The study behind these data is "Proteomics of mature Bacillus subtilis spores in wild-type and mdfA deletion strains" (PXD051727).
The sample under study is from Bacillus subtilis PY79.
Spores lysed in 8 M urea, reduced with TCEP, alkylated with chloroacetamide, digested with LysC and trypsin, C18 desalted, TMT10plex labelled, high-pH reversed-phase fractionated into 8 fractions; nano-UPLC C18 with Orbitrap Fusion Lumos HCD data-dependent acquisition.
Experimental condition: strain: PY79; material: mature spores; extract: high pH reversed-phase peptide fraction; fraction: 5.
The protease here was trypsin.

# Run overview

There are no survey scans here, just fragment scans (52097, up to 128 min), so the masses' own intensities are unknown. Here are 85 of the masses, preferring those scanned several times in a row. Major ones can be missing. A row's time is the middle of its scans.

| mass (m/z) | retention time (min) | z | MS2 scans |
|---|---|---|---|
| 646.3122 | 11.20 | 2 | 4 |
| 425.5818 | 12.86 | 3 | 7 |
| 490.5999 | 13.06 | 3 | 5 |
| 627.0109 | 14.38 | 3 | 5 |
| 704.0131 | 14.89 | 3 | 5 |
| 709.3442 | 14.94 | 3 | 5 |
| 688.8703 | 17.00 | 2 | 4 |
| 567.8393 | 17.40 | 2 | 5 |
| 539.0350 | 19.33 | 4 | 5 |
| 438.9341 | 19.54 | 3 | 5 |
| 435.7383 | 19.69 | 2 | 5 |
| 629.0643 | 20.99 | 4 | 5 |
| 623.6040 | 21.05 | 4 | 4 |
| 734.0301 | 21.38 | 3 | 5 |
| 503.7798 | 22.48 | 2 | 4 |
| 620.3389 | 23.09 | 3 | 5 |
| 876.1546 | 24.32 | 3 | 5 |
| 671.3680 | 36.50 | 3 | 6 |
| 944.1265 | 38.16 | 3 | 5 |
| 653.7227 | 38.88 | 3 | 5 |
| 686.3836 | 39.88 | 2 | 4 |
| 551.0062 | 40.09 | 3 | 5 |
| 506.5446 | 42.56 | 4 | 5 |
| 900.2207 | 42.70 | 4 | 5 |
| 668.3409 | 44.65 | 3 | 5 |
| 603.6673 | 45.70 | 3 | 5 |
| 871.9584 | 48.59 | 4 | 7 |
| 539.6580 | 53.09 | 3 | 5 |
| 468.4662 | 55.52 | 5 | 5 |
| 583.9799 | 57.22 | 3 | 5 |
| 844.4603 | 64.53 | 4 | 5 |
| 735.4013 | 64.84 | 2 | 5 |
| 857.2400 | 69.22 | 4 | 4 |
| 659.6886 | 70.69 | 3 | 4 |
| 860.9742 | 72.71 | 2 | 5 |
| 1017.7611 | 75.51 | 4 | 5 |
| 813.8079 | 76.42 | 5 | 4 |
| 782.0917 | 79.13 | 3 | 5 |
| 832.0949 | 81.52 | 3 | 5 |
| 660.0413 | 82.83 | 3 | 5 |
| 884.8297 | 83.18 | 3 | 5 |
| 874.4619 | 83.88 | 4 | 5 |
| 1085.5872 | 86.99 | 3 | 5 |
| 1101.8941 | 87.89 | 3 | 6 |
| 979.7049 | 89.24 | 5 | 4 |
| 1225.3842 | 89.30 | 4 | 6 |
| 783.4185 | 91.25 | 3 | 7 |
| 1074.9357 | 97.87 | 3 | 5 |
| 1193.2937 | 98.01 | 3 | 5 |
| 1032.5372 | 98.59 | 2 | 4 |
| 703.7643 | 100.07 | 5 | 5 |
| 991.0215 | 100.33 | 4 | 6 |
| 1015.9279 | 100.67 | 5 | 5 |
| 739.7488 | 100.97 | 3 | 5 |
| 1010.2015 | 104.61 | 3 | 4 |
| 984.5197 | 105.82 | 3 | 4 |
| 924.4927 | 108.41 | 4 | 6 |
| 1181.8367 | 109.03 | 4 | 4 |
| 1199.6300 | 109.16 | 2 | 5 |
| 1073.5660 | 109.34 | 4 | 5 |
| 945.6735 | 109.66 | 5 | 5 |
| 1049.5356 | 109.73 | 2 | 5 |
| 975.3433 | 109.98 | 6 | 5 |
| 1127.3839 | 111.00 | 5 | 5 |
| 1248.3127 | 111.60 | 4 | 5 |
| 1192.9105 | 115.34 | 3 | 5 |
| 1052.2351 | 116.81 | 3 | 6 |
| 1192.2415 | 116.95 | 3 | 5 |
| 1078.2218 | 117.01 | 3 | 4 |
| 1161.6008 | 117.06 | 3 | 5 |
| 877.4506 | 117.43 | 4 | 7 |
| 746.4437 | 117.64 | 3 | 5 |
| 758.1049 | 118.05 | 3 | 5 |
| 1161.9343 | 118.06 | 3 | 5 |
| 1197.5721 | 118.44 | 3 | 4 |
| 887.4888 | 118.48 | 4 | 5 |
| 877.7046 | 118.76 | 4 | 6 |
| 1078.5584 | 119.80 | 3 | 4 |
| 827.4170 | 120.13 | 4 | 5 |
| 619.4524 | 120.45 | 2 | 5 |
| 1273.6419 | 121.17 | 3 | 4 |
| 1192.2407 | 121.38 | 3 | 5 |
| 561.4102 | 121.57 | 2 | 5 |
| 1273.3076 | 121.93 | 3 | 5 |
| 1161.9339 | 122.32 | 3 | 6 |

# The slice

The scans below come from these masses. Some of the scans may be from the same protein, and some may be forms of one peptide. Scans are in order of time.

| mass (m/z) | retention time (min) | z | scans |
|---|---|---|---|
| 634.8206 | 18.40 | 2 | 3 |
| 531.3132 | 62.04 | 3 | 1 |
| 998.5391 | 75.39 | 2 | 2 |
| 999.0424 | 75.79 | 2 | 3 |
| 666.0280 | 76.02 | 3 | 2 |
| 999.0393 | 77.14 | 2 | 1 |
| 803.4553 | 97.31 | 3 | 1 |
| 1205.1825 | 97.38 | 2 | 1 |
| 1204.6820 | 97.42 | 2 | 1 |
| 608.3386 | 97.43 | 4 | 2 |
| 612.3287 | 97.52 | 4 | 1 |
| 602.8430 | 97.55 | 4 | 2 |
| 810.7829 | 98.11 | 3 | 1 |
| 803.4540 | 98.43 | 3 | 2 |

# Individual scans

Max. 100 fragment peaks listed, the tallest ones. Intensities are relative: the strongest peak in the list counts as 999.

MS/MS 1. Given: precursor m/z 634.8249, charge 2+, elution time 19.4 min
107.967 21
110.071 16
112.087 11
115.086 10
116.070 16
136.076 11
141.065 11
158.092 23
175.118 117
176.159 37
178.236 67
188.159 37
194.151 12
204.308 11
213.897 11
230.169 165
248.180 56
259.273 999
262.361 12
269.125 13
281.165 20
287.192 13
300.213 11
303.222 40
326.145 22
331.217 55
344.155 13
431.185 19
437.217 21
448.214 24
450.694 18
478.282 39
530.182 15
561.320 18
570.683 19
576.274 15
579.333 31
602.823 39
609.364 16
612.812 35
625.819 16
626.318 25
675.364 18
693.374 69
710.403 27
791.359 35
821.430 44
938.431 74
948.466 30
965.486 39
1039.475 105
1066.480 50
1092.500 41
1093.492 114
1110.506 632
Best match: [TMT6plex]-TFTNQSGER (near certain)
Annotation:
- 112.087: immonium R-NH3
- 158.092: y1-NH3
- 175.118: y1
- 230.169: whole tag
- 303.222: a1
- 331.217: b1
- 344.155: y3-NH3
- 431.185: y4-NH3
- 448.214: y4
- 478.282: b2
- 561.320: b3-H2O
- 576.274: y5
- 579.333: b3
- 625.819: precursor-H2O²⁺
- 675.364: b4-H2O
- 693.374: b4
- 791.359: y7
- 821.430: b5
- 938.431: y8
- 948.466: b7-NH3
- 965.486: b7

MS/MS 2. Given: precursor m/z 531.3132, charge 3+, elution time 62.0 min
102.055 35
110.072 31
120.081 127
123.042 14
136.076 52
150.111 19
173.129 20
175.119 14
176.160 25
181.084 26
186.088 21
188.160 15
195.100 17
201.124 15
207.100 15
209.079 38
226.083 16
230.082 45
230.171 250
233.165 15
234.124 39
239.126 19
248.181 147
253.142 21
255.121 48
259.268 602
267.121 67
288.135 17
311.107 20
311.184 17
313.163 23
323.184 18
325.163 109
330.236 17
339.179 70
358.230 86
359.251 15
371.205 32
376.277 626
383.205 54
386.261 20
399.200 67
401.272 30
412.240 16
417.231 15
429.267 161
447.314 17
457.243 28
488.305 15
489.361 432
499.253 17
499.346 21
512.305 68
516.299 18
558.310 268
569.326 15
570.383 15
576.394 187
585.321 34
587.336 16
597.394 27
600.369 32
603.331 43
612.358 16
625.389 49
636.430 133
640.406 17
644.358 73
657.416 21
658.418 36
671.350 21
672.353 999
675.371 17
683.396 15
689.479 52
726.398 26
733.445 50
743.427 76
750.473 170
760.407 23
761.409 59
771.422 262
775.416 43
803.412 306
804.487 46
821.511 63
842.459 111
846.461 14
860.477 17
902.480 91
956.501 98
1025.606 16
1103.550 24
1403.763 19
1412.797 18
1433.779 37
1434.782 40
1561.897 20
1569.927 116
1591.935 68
Best match: [TMT6plex]-QAENVANFLK[TMT6plex] (near certain)
Annotation:
- 102.055: immonium E
- 120.081: immonium F
- 186.088: AN internal
- 230.171: whole tag
- 330.236: a1
- 358.230: b1
- 359.251: y1-NH3
- 376.277: y1
- 399.200: NVAN internal
- 401.272: a2
- 412.240: b2-NH3
- 429.267: b2
- 489.361: y2
- 558.310: b3
- 636.430: y3
- 644.358: a4
- 672.353: b4
- 733.445: y4-NH3
- 743.427: a5
- 750.473: y4
- 771.422: b5
- 804.487: y5-NH3
- 821.511: y5
- 842.459: b6
- 956.501: b7
- 1591.935: precursor

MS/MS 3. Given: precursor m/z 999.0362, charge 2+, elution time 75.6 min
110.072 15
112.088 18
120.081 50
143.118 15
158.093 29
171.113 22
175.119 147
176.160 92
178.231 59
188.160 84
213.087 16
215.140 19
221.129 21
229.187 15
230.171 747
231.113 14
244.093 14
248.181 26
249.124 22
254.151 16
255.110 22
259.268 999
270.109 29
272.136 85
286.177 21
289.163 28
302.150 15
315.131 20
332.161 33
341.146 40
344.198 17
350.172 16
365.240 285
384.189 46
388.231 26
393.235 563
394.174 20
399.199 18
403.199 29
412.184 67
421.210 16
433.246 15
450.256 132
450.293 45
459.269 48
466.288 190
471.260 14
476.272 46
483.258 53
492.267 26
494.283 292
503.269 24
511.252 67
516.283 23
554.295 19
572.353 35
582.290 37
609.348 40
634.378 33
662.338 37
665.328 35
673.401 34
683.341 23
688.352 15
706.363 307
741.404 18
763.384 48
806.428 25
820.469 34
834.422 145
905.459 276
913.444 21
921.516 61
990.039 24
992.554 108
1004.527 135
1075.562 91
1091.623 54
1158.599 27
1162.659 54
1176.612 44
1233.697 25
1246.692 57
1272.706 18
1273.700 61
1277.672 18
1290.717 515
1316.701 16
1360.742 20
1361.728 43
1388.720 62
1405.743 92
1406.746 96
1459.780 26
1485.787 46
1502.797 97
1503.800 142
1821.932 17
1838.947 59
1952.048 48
Best match: [TMT6plex]-YTPN[Deamidated]GAAVATFTLAVNR via the M+1 peak (very likely)
Annotation:
- 112.088: immonium R-NH3
- 120.081: immonium F
- 143.118: AV-CO internal
- 158.093: y1-NH3
- 171.113: AV internal
- 175.119: y1
- 213.087: PN[Deamidated] internal
- 215.140: TL internal
- 221.129: TF-CO internal
- 230.171: whole tag
- 231.113: TF-H2O internal
- 244.093: N[Deamidated]GA internal
- 249.124: TF internal
- 270.109: PN[Deamidated]G internal
- 272.136: y2-NH3
- 286.177: TLA internal
- 289.163: y2
- 315.131: N[Deamidated]GAA internal
- 332.161: TFT-H2O internal
- 341.146: PN[Deamidated]GA internal
- 350.172: TFT internal
- 365.240: a1
- 388.231: y3
- 393.235: b1
- 412.184: PN[Deamidated]GAA internal
- 421.210: ATFT internal
- 433.246: FTLA internal
- 459.269: y4
- 466.288: a2
- 476.272: b2-H2O
- 494.283: b2
- 511.252: PN[Deamidated]GAAV internal
- 572.353: y5
- 673.401: y6
- 688.352: b4-H2O
- 706.363: b4
- 763.384: b5
- 806.428: a6
- 820.469: y7
- 834.422: b6
- 905.459: b7
- 921.516: y8
- 992.554: y9
- 1004.527: b8
- 1075.562: b9
- 1091.623: y10
- 1158.599: b10-H2O
- 1162.659: y11
- 1176.612: b10
- 1233.697: y12
- 1272.706: y13-H2O
- 1273.700: y13-NH3
- 1290.717: y13
- 1388.720: y14-NH3
- 1405.743: y14
- 1406.746: y14+i
- 1502.797: y15
- 1503.800: y15+i

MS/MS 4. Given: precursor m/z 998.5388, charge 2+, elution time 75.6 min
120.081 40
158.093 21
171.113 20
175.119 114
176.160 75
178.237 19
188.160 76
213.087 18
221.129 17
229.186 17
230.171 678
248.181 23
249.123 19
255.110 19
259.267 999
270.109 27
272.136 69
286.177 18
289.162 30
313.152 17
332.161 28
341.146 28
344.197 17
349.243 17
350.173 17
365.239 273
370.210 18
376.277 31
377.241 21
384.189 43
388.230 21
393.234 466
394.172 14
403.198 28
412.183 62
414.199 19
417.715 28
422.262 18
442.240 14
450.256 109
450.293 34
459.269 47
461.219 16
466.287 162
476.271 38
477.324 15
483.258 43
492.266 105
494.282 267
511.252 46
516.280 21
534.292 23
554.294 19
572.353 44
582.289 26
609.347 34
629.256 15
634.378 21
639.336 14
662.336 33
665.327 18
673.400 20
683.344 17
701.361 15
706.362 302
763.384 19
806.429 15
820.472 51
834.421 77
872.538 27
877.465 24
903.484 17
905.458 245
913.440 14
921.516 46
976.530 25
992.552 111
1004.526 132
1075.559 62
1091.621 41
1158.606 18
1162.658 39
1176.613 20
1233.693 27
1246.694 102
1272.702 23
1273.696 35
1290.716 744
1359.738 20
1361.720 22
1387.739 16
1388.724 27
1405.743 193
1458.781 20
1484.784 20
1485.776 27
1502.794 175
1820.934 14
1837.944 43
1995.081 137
Best match: [TMT6plex]-YTPN[Deamidated]GAAVATFTLAVNR (near certain)
Annotation:
- 120.081: immonium F
- 158.093: y1-NH3
- 171.113: AV internal
- 175.119: y1
- 213.087: PN[Deamidated] internal
- 221.129: TF-CO internal
- 230.171: whole tag
- 249.123: TF internal
- 270.109: PN[Deamidated]G internal
- 272.136: y2-NH3
- 286.177: TLA internal
- 289.162: y2
- 332.161: TFT-H2O internal
- 341.146: PN[Deamidated]GA internal
- 350.173: TFT internal
- 365.239: a1
- 388.230: y3
- 393.234: b1
- 412.183: PN[Deamidated]GAA internal
- 442.240: y4-NH3
- 459.269: y4
- 466.287: a2
- 476.271: b2-H2O
- 494.282: b2
- 511.252: PN[Deamidated]GAAV internal
- 572.353: y5
- 673.400: y6
- 706.362: b4
- 763.384: b5
- 806.429: a6
- 820.472: y7
- 834.421: b6
- 877.465: a7
- 905.458: b7
- 921.516: y8
- 976.530: a8
- 992.552: y9
- 1004.526: b8
- 1075.559: b9
- 1091.621: y10
- 1158.606: b10-H2O
- 1162.658: y11
- 1176.613: b10
- 1233.693: y12
- 1272.702: y13-H2O
- 1273.696: y13-NH3
- 1290.716: y13
- 1387.739: y14-H2O
- 1388.724: y14-NH3
- 1405.743: y14
- 1484.784: y15-H2O
- 1485.776: y15-NH3
- 1502.794: y15

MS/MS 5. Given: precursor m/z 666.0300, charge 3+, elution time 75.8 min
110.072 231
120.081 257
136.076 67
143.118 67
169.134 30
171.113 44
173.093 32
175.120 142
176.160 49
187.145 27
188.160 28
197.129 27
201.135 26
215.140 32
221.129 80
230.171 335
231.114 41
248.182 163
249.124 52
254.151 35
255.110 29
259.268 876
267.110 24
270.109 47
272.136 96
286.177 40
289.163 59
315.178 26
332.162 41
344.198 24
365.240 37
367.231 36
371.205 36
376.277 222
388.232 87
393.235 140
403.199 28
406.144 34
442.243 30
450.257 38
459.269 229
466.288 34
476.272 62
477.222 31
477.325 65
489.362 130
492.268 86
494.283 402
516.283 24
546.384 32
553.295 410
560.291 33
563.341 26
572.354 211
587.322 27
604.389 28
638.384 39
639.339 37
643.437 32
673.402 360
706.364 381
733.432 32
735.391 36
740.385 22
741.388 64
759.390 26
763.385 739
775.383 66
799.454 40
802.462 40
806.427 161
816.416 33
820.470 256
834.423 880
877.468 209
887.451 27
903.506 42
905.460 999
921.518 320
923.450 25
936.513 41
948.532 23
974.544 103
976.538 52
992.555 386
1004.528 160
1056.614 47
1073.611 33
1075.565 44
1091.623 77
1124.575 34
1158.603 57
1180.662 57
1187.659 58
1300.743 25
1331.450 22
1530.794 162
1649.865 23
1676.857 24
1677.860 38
The same neutral mass as scan 4, at another charge and at about the same time. Shared peaks include scan 4's y3, y4, y5, y6, y7, y8, y9 and y10.
Best match: [TMT6plex]-YTPN[Deamidated]GAAVATFTLAVNR (near certain)
Annotation:
- 120.081: immonium F
- 136.076: immonium Y
- 143.118: AV-CO internal
- 171.113: AV internal
- 173.093: AT internal
- 175.120: y1
- 187.145: TL-CO internal
- 197.129: TL-H2O internal
- 215.140: TL internal
- 221.129: TF-CO internal
- 230.171: whole tag
- 231.114: TF-H2O internal
- 249.124: TF internal
- 270.109: PN[Deamidated]G internal
- 272.136: y2-NH3
- 286.177: TLA internal
- 289.163: y2
- 365.240: a1
- 371.205: y3-NH3
- 388.232: y3
- 393.235: b1
- 442.243: y4-NH3
- 459.269: y4
- 466.288: a2
- 476.272: b2-H2O
- 494.283: b2
- 563.341: a3
- 572.354: y5
- 673.402: y6
- 706.364: b4
- 735.391: a5
- 763.385: b5
- 802.462: y7-H2O
- 806.427: a6
- 816.416: b6-H2O
- 820.470: y7
- 834.423: b6
- 877.468: a7
- 887.451: b7-H2O
- 903.506: y8-H2O
- 905.460: b7
- 921.518: y8
- 974.544: y9-H2O
- 976.538: a8
- 992.555: y9
- 1004.528: b8
- 1073.611: y10-H2O
- 1075.565: b9
- 1091.623: y10
- 1158.603: b10-H2O

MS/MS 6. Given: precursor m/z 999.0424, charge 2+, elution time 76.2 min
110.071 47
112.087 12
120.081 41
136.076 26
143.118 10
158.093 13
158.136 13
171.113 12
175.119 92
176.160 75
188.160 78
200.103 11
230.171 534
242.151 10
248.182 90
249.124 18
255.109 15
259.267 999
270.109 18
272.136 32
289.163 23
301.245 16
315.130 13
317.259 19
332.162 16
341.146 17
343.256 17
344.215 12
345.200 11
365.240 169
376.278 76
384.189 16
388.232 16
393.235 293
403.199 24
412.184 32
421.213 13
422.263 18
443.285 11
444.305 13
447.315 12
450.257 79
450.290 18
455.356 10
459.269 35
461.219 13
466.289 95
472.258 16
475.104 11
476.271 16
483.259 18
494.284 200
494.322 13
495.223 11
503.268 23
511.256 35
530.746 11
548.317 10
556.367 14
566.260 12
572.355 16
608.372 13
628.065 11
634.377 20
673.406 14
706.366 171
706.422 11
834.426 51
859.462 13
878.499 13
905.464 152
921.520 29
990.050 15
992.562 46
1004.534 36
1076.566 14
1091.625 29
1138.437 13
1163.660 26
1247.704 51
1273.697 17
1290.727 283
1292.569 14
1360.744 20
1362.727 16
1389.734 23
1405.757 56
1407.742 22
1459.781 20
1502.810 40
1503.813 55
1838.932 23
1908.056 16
Best match: [TMT6plex]-YTPN[Deamidated]GAAVATFTLAVNR via the M+1 peak (very likely)
Annotation:
- 112.087: immonium R-NH3
- 120.081: immonium F
- 136.076: immonium Y
- 143.118: AV-CO internal
- 158.093: y1-NH3
- 171.113: AV internal
- 175.119: y1
- 200.103: GAA internal
- 230.171: whole tag
- 242.151: AAV internal
- 249.124: TF internal
- 270.109: PN[Deamidated]G internal
- 272.136: y2-NH3
- 289.163: y2
- 315.130: N[Deamidated]GAA internal
- 341.146: PN[Deamidated]GA internal
- 365.240: a1
- 388.232: y3
- 393.235: b1
- 412.184: PN[Deamidated]GAA internal
- 421.213: ATFT internal
- 459.269: y4
- 466.289: a2
- 476.271: b2-H2O
- 494.284: b2
- 511.256: PN[Deamidated]GAAV internal
- 572.355: y5
- 673.406: y6
- 706.366: b4
- 834.426: b6
- 905.464: b7
- 921.520: y8
- 992.562: y9
- 1004.534: b8
- 1091.625: y10
- 1273.697: y13-NH3
- 1290.727: y13
- 1405.757: y14
- 1502.810: y15
- 1503.813: y15+i

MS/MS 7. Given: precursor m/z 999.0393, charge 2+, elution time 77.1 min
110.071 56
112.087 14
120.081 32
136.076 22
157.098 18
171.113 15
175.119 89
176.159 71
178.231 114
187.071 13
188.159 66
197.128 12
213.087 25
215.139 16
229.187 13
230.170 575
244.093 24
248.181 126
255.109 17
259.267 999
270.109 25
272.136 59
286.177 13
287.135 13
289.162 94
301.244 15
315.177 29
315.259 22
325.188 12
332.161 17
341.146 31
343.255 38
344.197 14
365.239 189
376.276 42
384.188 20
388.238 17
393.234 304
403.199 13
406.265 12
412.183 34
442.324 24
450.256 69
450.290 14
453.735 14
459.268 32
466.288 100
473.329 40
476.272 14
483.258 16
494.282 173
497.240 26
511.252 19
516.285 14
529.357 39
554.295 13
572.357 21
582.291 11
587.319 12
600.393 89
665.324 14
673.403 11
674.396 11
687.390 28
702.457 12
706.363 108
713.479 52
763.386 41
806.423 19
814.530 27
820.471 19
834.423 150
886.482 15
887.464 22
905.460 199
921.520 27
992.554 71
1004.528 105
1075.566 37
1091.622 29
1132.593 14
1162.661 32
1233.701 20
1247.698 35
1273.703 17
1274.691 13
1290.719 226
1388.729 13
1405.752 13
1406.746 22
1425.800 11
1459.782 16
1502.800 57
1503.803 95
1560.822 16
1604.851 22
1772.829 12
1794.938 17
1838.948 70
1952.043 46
Best match: [TMT6plex]-YTPN[Deamidated]GAAVATFTLAVNR via the M+1 peak (very likely)
Annotation:
- 112.087: immonium R-NH3
- 120.081: immonium F
- 136.076: immonium Y
- 171.113: AV internal
- 175.119: y1
- 197.128: TL-H2O internal
- 213.087: PN[Deamidated] internal
- 215.139: TL internal
- 230.170: whole tag
- 244.093: N[Deamidated]GA internal
- 270.109: PN[Deamidated]G internal
- 272.136: y2-NH3
- 286.177: TLA internal
- 289.162: y2
- 341.146: PN[Deamidated]GA internal
- 365.239: a1
- 393.234: b1
- 412.183: PN[Deamidated]GAA internal
- 459.268: y4
- 466.288: a2
- 476.272: b2-H2O
- 494.282: b2
- 511.252: PN[Deamidated]GAAV internal
- 572.357: y5
- 673.403: y6
- 706.363: b4
- 763.386: b5
- 806.423: a6
- 820.471: y7
- 834.423: b6
- 905.460: b7
- 921.520: y8
- 992.554: y9
- 1004.528: b8
- 1075.566: b9
- 1091.622: y10
- 1162.661: y11
- 1233.701: y12
- 1273.703: y13-NH3
- 1290.719: y13
- 1388.729: y14-NH3
- 1405.752: y14
- 1406.746: y14+i
- 1502.800: y15
- 1503.803: y15+i

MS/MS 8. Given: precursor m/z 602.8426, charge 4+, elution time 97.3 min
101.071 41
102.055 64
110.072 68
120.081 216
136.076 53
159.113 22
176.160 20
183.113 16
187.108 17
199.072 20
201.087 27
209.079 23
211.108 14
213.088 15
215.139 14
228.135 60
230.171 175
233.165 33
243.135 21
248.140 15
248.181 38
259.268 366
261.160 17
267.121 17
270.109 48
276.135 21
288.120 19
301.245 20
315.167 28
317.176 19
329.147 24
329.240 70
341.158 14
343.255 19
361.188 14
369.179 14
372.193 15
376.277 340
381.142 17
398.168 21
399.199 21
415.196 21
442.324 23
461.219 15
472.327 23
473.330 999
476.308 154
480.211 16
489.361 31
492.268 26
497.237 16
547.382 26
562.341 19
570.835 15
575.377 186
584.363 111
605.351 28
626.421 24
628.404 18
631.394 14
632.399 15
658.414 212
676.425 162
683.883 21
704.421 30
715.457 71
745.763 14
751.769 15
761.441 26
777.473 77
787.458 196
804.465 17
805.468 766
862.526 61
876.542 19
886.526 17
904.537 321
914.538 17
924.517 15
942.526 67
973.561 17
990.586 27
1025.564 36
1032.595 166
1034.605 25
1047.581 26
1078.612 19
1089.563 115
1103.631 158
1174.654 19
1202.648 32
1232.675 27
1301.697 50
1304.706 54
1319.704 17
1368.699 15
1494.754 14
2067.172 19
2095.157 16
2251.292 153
Best match: [TMT6plex]-VFVTEVQAESVQFLEPK[TMT6plex] (near certain)
Annotation:
- 101.071: immonium Q
- 102.055: immonium E
- 120.081: immonium F
- 159.113: SV-CO internal
- 187.108: SV internal
- 201.087: AE internal
- 215.139: LE-CO internal
- 228.135: VQ internal
- 230.171: whole tag
- 233.165: FL-CO internal
- 243.135: LE internal
- 248.140: QF-CO internal
- 261.160: FL internal
- 270.109: AES-H2O internal
- 276.135: QF internal
- 288.120: AES internal
- 301.245: a1
- 315.167: SVQ internal
- 329.147: QAE internal
- 329.240: b1
- 376.277: y1
- 473.330: y2
- 476.308: b2
- 547.382: a3
- 575.377: b3
- 584.363: y3-H2O
- 658.414: b4-H2O
- 676.425: b4
- 715.457: y4
- 777.473: a5
- 787.458: b5-H2O
- 805.468: b5
- 862.526: y5
- 876.542: a6
- 886.526: b6-H2O
- 904.537: b6
- 973.561: y6-NH3
- 990.586: y6
- 1032.595: b7
- 1103.631: b8
- 1232.675: b9
- 1301.697: b10-H2O
- 1319.704: b10

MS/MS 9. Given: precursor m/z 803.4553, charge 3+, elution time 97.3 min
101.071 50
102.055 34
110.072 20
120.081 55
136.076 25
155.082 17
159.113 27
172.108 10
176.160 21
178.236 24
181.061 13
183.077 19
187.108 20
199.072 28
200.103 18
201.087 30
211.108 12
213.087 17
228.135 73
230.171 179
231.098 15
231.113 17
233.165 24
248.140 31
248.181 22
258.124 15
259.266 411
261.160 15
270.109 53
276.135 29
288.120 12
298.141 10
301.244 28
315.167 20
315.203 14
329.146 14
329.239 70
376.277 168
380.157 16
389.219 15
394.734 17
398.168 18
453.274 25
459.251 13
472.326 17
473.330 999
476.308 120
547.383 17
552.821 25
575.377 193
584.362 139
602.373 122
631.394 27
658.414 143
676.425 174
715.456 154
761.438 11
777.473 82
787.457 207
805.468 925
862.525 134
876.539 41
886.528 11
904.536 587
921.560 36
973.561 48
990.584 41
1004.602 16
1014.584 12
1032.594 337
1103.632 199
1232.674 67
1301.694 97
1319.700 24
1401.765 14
Same neutral mass as scan 8, at another charge and at about the same time. Recurring here: scan 8's b8, b9, b10, y1, y2, y4, y5 and y6.
Best match: [TMT6plex]-VFVTEVQAESVQFLEPK[TMT6plex] (near certain)
Annotation:
- 101.071: immonium Q
- 102.055: immonium E
- 120.081: immonium F
- 159.113: SV-CO internal
- 172.108: QA-CO internal
- 183.077: AE-H2O internal
- 187.108: SV internal
- 200.103: QA internal
- 201.087: AE internal
- 213.087: TE-H2O internal
- 228.135: VQ internal
- 230.171: whole tag
- 231.098: TE internal
- 233.165: FL-CO internal
- 248.140: QF-CO internal
- 261.160: FL internal
- 270.109: AES-H2O internal
- 276.135: QF internal
- 288.120: AES internal
- 301.244: a1
- 315.167: SVQ internal
- 329.146: QAE internal
- 329.239: b1
- 376.277: y1
- 389.219: QFL internal
- 473.330: y2
- 476.308: b2
- 547.383: a3
- 575.377: b3
- 584.362: y3-H2O
- 602.373: y3
- 658.414: b4-H2O
- 676.425: b4
- 715.456: y4
- 777.473: a5
- 787.457: b5-H2O
- 805.468: b5
- 862.525: y5
- 876.539: a6
- 886.528: b6-H2O
- 904.536: b6
- 973.561: y6-NH3
- 990.584: y6
- 1004.602: a7
- 1014.584: b7-H2O
- 1032.594: b7
- 1103.632: b8
- 1232.674: b9
- 1301.694: b10-H2O
- 1319.700: b10

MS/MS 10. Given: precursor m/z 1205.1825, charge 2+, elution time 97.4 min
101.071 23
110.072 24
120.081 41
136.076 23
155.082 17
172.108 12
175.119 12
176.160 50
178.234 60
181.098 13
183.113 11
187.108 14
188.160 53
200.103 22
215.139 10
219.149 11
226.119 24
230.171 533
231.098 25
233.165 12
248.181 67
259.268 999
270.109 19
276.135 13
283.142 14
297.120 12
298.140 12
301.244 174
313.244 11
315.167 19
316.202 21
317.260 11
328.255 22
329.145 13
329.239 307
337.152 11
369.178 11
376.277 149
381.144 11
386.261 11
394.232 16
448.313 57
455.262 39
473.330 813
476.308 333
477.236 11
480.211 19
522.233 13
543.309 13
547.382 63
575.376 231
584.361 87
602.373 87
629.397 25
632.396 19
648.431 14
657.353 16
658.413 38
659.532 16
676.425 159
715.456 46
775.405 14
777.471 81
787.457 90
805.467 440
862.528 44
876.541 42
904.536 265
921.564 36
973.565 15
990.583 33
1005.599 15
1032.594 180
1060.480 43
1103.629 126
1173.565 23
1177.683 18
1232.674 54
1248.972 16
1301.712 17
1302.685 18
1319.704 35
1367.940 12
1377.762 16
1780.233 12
Best match: [TMT6plex]-VFVTEVQAESVQFLEPK[TMT6plex] via the M+1 peak (near certain)
Annotation:
- 101.071: immonium Q
- 120.081: immonium F
- 172.108: QA-CO internal
- 187.108: SV internal
- 200.103: QA internal
- 230.171: whole tag
- 231.098: TE internal
- 276.135: QF internal
- 301.244: a1
- 315.167: SVQ internal
- 329.145: QAE internal
- 329.239: b1
- 376.277: y1
- 448.313: a2
- 473.330: y2
- 476.308: b2
- 477.236: FVTE internal
- 547.382: a3
- 575.376: b3
- 584.361: y3-H2O
- 602.373: y3
- 648.431: a4
- 658.413: b4-H2O
- 676.425: b4
- 715.456: y4
- 777.471: a5
- 787.457: b5-H2O
- 805.467: b5
- 862.528: y5
- 876.541: a6
- 904.536: b6
- 973.565: y6-NH3
- 990.583: y6
- 1032.594: b7
- 1103.629: b8
- 1232.674: b9
- 1302.685: b10-NH3
- 1319.704: b10

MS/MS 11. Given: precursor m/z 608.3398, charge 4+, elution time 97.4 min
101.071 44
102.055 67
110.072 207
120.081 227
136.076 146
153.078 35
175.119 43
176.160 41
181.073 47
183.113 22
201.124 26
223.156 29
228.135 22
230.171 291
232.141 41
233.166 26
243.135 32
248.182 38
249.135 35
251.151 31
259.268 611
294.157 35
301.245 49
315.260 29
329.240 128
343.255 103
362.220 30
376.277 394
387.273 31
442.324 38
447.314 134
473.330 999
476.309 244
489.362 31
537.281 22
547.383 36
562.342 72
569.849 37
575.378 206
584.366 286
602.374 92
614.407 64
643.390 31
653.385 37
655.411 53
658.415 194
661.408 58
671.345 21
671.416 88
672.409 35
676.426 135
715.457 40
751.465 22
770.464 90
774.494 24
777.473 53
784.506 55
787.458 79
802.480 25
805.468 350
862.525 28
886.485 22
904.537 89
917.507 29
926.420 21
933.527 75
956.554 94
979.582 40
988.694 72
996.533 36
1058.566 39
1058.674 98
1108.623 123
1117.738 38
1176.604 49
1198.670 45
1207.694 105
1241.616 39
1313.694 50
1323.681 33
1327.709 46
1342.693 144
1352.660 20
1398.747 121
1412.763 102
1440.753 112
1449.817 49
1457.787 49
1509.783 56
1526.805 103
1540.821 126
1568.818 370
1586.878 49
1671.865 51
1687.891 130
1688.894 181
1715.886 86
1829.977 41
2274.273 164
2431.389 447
Against scan 9, this peptide measures about 21.99 Da heavier. The peaks in common include that scan's b4, b5, b6, y1, y2, y3, y4 and y5.
Best match: [TMT6plex]-VFVTEVQAESVQFLEPK[TMT6plex], carrying a sodium ion in place of a proton (+21.982 Da) at an undetermined site (very likely)
Annotation:
- 101.071: immonium Q
- 102.055: immonium E
- 120.081: immonium F
- 183.113: VT-H2O internal
- 201.124: VT internal
- 228.135: VQ internal
- 230.171: whole tag
- 243.135: LE internal
- 301.245: a1
- 329.240: b1
- 376.277: y1
- 473.330: y2
- 476.309: b2
- 547.383: a3
- 575.378: b3
- 584.366: y3-H2O
- 602.374: y3
- 658.415: b4-H2O
- 676.426: b4
- 715.457: y4
- 777.473: a5
- 787.458: b5-H2O
- 805.468: b5
- 862.525: y5
- 904.537: b6
- 1323.681: b10-H2O
- 1327.709: y9
- 1398.747: y10
- 1412.763: a11
- 1440.753: b11
- 1509.783: y11-NH3
- 1526.805: y11
- 1540.821: a12
- 1568.818: b12
- 1687.891: a13
- 1688.894: a13+i
- 1715.886: b13

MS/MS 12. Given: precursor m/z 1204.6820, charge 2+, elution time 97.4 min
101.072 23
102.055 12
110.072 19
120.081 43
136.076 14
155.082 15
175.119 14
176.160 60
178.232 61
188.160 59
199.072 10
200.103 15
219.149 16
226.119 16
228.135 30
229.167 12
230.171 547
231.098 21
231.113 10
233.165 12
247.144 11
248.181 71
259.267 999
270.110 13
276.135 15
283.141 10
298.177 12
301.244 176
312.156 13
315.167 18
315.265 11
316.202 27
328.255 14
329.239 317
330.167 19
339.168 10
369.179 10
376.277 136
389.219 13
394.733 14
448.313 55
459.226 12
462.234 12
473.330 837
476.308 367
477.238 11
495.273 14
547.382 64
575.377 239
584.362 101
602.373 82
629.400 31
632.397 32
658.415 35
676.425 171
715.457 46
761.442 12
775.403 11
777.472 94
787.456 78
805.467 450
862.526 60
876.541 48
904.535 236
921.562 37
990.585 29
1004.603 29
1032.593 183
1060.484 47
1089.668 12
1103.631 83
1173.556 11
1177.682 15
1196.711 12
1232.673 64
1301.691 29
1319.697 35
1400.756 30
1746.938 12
Same neutral mass as scan 9, in a different charge state and at about the same time. Recurring here: scan 9's b9, b10, y1, y2, y3, y4, y5 and y6.
Best match: [TMT6plex]-VFVTEVQAESVQFLEPK[TMT6plex] (near certain)
Annotation:
- 101.072: immonium Q
- 102.055: immonium E
- 120.081: immonium F
- 200.103: QA internal
- 219.149: FV-CO internal
- 228.135: VQ internal
- 230.171: whole tag
- 231.098: TE internal
- 247.144: FV internal
- 276.135: QF internal
- 301.244: a1
- 312.156: VTE-H2O internal
- 315.167: SVQ internal
- 329.239: b1
- 330.167: VTE internal
- 376.277: y1
- 389.219: QFL internal
- 448.313: a2
- 462.234: SVQF internal
- 473.330: y2
- 476.308: b2
- 477.238: FVTE internal
- 547.382: a3
- 575.377: b3
- 584.362: y3-H2O
- 602.373: y3
- 658.415: b4-H2O
- 676.425: b4
- 715.457: y4
- 777.472: a5
- 787.456: b5-H2O
- 805.467: b5
- 862.526: y5
- 876.541: a6
- 904.535: b6
- 990.585: y6
- 1004.603: a7
- 1032.593: b7
- 1103.631: b8
- 1232.673: b9
- 1301.691: b10-H2O
- 1319.697: b10
- 1400.756: b11-H2O

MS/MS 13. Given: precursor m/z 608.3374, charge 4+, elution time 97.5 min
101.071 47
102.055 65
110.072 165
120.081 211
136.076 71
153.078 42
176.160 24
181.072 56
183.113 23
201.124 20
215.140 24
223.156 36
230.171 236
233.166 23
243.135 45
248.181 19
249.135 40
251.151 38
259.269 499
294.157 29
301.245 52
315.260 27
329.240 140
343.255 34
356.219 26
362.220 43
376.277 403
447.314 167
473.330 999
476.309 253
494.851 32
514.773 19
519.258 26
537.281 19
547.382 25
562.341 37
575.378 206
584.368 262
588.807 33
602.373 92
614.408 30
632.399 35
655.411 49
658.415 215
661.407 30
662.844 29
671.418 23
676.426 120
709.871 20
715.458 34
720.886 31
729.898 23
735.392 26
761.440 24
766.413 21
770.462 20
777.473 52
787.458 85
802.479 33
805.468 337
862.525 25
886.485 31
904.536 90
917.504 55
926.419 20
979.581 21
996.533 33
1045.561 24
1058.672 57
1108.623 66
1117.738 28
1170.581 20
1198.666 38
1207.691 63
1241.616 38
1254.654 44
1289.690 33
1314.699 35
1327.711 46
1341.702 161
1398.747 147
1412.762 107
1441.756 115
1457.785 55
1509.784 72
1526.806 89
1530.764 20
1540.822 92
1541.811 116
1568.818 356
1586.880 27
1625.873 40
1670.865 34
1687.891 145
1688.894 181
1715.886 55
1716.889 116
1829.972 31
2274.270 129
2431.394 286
The same precursor as scan 11 and at about the same time. Recurring here: scan 11's y1, y2, y3, y4, y5, y9, y10 and y11.
Best match: [TMT6plex]-VFVTEVQAESVQFLEPK[TMT6plex] plus a sodium ion in place of a proton (+21.982 Da), site not determined (very likely)
Annotation:
- 101.071: immonium Q
- 102.055: immonium E
- 120.081: immonium F
- 183.113: VT-H2O internal
- 201.124: VT internal
- 215.140: LE-CO internal
- 230.171: whole tag
- 243.135: LE internal
- 301.245: a1
- 329.240: b1
- 376.277: y1
- 473.330: y2
- 476.309: b2
- 547.382: a3
- 575.378: b3
- 584.368: y3-H2O
- 602.373: y3
- 658.415: b4-H2O
- 676.426: b4
- 715.458: y4
- 777.473: a5
- 787.458: b5-H2O
- 805.468: b5
- 862.525: y5
- 904.536: b6
- 1254.654: b9
- 1327.711: y9
- 1341.702: b10
- 1398.747: y10
- 1509.784: y11-NH3
- 1526.806: y11
- 1540.822: a12
- 1568.818: b12
- 1625.873: y12
- 1687.891: a13
- 1688.894: a13+i
- 1715.886: b13

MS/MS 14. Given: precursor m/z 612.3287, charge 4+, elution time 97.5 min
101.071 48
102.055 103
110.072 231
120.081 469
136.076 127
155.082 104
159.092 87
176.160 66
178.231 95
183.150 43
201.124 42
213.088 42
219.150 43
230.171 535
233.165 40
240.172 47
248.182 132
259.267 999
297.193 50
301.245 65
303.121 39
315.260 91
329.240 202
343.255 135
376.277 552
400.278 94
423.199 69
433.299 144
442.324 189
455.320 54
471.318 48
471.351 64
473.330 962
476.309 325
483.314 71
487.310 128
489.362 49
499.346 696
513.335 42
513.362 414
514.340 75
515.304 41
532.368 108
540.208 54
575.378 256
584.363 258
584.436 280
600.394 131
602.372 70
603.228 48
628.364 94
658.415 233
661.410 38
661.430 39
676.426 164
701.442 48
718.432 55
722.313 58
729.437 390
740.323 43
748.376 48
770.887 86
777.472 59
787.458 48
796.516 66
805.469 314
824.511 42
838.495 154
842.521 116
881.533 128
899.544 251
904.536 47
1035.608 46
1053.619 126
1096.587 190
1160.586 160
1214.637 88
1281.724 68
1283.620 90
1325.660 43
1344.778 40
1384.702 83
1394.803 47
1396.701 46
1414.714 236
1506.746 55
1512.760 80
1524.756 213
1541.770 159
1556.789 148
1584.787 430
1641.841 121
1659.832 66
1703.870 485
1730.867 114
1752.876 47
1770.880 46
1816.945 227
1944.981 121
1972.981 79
Compared with scan 12, the neutral mass is about 37.94 Da heavier. Recurring here: scan 12's b2, b3, b4, b5, b6, y1, y2 and y3.
Best match: [TMT6plex]-VFVTEVQAESVQFLEPK[TMT6plex] + a calcium ion in place of two protons (+37.947 Da) (site open) (very likely)
Annotation:
- 101.071: immonium Q
- 102.055: immonium E
- 120.081: immonium F
- 230.171: whole tag
- 301.245: a1
- 329.240: b1
- 376.277: y1
- 455.320: y2-H2O
- 473.330: y2
- 476.309: b2
- 575.378: b3
- 584.363: y3-H2O
- 602.372: y3
- 658.415: b4-H2O
- 676.426: b4
- 777.472: a5
- 787.458: b5-H2O
- 805.469: b5
- 904.536: b6
- 1325.660: y9-H2O
- 1396.701: y10-H2O
- 1414.714: y10
- 1524.756: y11-H2O
- 1556.789: a12
- 1584.787: b12
- 1641.841: y12
- 1752.876: y13-H2O
- 1770.880: y13

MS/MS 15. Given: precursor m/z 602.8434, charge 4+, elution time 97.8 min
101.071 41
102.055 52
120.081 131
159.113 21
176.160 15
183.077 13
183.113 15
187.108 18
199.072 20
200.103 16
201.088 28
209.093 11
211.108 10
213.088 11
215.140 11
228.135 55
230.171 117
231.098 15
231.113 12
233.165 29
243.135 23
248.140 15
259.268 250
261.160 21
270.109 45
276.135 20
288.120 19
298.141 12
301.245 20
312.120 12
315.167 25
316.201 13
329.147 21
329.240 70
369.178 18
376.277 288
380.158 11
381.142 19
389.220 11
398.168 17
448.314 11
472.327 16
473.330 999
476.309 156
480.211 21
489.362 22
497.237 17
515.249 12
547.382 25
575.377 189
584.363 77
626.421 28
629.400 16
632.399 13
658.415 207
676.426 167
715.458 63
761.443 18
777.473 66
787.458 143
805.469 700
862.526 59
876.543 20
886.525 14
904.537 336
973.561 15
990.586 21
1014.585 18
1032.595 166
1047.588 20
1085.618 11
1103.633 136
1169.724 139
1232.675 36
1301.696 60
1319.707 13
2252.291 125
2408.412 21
The same neutral mass as scan 9, at another charge and at about the same time. Shared peaks include that scan's b8, b9, b10, y1, y2, y4, y5 and y6.
Best match: [TMT6plex]-VFVTEVQAESVQFLEPK[TMT6plex] (near certain)
Annotation:
- 101.071: immonium Q
- 102.055: immonium E
- 120.081: immonium F
- 159.113: SV-CO internal
- 183.077: AE-H2O internal
- 187.108: SV internal
- 200.103: QA internal
- 201.088: AE internal
- 213.088: TE-H2O internal
- 215.140: LE-CO internal
- 228.135: VQ internal
- 230.171: whole tag
- 231.098: TE internal
- 233.165: FL-CO internal
- 243.135: LE internal
- 248.140: QF-CO internal
- 261.160: FL internal
- 270.109: AES-H2O internal
- 276.135: QF internal
- 288.120: AES internal
- 301.245: a1
- 315.167: SVQ internal
- 329.147: QAE internal
- 329.240: b1
- 376.277: y1
- 389.220: QFL internal
- 448.314: a2
- 473.330: y2
- 476.309: b2
- 547.382: a3
- 575.377: b3
- 584.363: y3-H2O
- 658.415: b4-H2O
- 676.426: b4
- 715.458: y4
- 777.473: a5
- 787.458: b5-H2O
- 805.469: b5
- 862.526: y5
- 876.543: a6
- 886.525: b6-H2O
- 904.537: b6
- 973.561: y6-NH3
- 990.586: y6
- 1014.585: b7-H2O
- 1032.595: b7
- 1085.618: b8-H2O
- 1103.633: b8
- 1232.675: b9
- 1301.696: b10-H2O
- 1319.707: b10

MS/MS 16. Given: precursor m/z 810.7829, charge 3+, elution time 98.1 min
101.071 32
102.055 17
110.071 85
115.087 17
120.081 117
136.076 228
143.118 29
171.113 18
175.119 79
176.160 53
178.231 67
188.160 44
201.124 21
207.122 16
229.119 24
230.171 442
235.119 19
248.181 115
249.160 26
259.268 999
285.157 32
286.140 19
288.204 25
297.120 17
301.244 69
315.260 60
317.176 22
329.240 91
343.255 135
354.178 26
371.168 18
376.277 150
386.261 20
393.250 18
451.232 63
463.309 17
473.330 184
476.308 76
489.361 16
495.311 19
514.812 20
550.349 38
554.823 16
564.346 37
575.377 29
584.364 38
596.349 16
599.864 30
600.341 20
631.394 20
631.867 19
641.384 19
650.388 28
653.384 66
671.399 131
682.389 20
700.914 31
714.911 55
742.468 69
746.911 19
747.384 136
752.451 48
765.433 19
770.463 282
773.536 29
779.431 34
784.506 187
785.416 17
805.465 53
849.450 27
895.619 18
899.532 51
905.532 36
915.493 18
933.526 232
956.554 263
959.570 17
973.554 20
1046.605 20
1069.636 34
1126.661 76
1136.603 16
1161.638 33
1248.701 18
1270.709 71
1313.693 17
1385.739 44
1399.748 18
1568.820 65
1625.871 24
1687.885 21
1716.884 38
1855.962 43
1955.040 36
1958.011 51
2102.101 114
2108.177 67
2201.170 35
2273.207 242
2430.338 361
Best match: [TMT6plex]-VFVTEVQAESVQFLEPK[TMT6plex] + a sodium ion in place of a proton (+21.982 Da) (site open) (toss-up)
Annotation:
- 101.071: immonium Q
- 102.055: immonium E
- 120.081: immonium F
- 230.171: whole tag
- 301.244: a1
- 329.240: b1
- 376.277: y1
- 473.330: y2
- 476.308: b2
- 575.377: b3
- 584.364: y3-H2O
- 805.465: b5
- 973.554: y6-NH3
- 1568.820: b12
- 1625.871: y12
- 1855.962: y14
- 1955.040: y15
- 1958.011: b15
- 2102.101: y16
- 2430.338: precursor

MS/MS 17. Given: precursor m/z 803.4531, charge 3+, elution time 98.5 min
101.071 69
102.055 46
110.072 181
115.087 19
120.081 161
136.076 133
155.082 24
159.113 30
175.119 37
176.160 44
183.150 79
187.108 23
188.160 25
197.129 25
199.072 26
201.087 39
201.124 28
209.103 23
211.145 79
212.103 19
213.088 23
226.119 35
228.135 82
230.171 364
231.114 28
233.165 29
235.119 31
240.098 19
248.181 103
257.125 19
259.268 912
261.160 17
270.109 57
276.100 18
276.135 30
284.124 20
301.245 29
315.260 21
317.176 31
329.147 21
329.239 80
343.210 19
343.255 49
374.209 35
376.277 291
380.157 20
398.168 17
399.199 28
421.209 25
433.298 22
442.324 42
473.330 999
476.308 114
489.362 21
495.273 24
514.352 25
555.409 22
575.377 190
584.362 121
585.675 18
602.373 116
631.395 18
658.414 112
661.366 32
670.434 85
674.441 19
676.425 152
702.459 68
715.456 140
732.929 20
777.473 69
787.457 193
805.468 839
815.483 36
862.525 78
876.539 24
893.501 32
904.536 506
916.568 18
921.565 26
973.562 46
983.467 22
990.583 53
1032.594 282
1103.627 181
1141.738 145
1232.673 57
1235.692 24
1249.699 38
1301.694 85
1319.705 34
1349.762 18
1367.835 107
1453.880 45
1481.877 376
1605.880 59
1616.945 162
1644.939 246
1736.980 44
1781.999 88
Same neutral mass as scan 8, at another charge. The peaks in common include scan 8's b8, b9, b10, y1, y2, y4, y5 and y6.
Best match: [TMT6plex]-VFVTEVQAESVQFLEPK[TMT6plex] (near certain)
Annotation:
- 101.071: immonium Q
- 102.055: immonium E
- 120.081: immonium F
- 159.113: SV-CO internal
- 187.108: SV internal
- 201.087: AE internal
- 201.124: VT internal
- 228.135: VQ internal
- 230.171: whole tag
- 233.165: FL-CO internal
- 261.160: FL internal
- 276.135: QF internal
- 301.245: a1
- 329.147: QAE internal
- 329.239: b1
- 376.277: y1
- 473.330: y2
- 476.308: b2
- 575.377: b3
- 584.362: y3-H2O
- 602.373: y3
- 658.414: b4-H2O
- 676.425: b4
- 715.456: y4
- 777.473: a5
- 787.457: b5-H2O
- 805.468: b5
- 862.525: y5
- 876.539: a6
- 904.536: b6
- 973.562: y6-NH3
- 990.583: y6
- 1032.594: b7
- 1103.627: b8
- 1232.673: b9
- 1301.694: b10-H2O
- 1319.705: b10

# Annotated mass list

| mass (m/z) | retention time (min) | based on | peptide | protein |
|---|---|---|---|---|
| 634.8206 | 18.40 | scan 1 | [TMT6plex]-TFTNQSGER | ssbA |
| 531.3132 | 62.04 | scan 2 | [TMT6plex]-QAENVANFLK[TMT6plex] | ssbA |
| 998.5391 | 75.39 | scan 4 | [TMT6plex]-YTPN[Deamidated]GAAVATFTLAVNR | ssbA |
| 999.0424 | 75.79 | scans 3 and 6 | [TMT6plex]-YTPN[Deamidated]GAAVATFTLAVNR via the M+1 peak | ssbA |
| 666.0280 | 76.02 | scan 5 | [TMT6plex]-YTPN[Deamidated]GAAVATFTLAVNR | ssbA |
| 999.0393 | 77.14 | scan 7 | [TMT6plex]-YTPN[Deamidated]GAAVATFTLAVNR via the M+1 peak | ssbA |
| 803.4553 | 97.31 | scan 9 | [TMT6plex]-VFVTEVQAESVQFLEPK[TMT6plex] | ssbA |
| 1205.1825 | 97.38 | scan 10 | [TMT6plex]-VFVTEVQAESVQFLEPK[TMT6plex] via the M+1 peak | ssbA |
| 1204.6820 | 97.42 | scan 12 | [TMT6plex]-VFVTEVQAESVQFLEPK[TMT6plex] | ssbA |
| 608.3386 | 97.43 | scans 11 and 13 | [TMT6plex]-VFVTEVQAESVQFLEPK[TMT6plex] with a sodium ion in place of a proton (+21.982 Da) (unlocalised) | ssbA |
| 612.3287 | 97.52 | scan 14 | [TMT6plex]-VFVTEVQAESVQFLEPK[TMT6plex] + a calcium ion in place of two protons (+37.947 Da) (site open) | ssbA |
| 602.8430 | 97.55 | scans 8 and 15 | [TMT6plex]-VFVTEVQAESVQFLEPK[TMT6plex] | ssbA |
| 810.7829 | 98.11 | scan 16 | [TMT6plex]-VFVTEVQAESVQFLEPK[TMT6plex] plus a sodium ion in place of a proton (+21.982 Da), site not determined (only a guess) | ssbA, if the peptide is right |
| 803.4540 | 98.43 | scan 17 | [TMT6plex]-VFVTEVQAESVQFLEPK[TMT6plex] | ssbA |

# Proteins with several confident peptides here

- Scans 1, 2, 3, 4, 5, 6, 7, 8, 9, 10, 11, 12, 13, 14, 15 and 17: 4 peptides of Single-stranded DNA-binding protein A (ssbA, P37455). These scans cover residues 19-44, 57-66 and 90-106 of its 172 residues. Scan 16 may belong here too.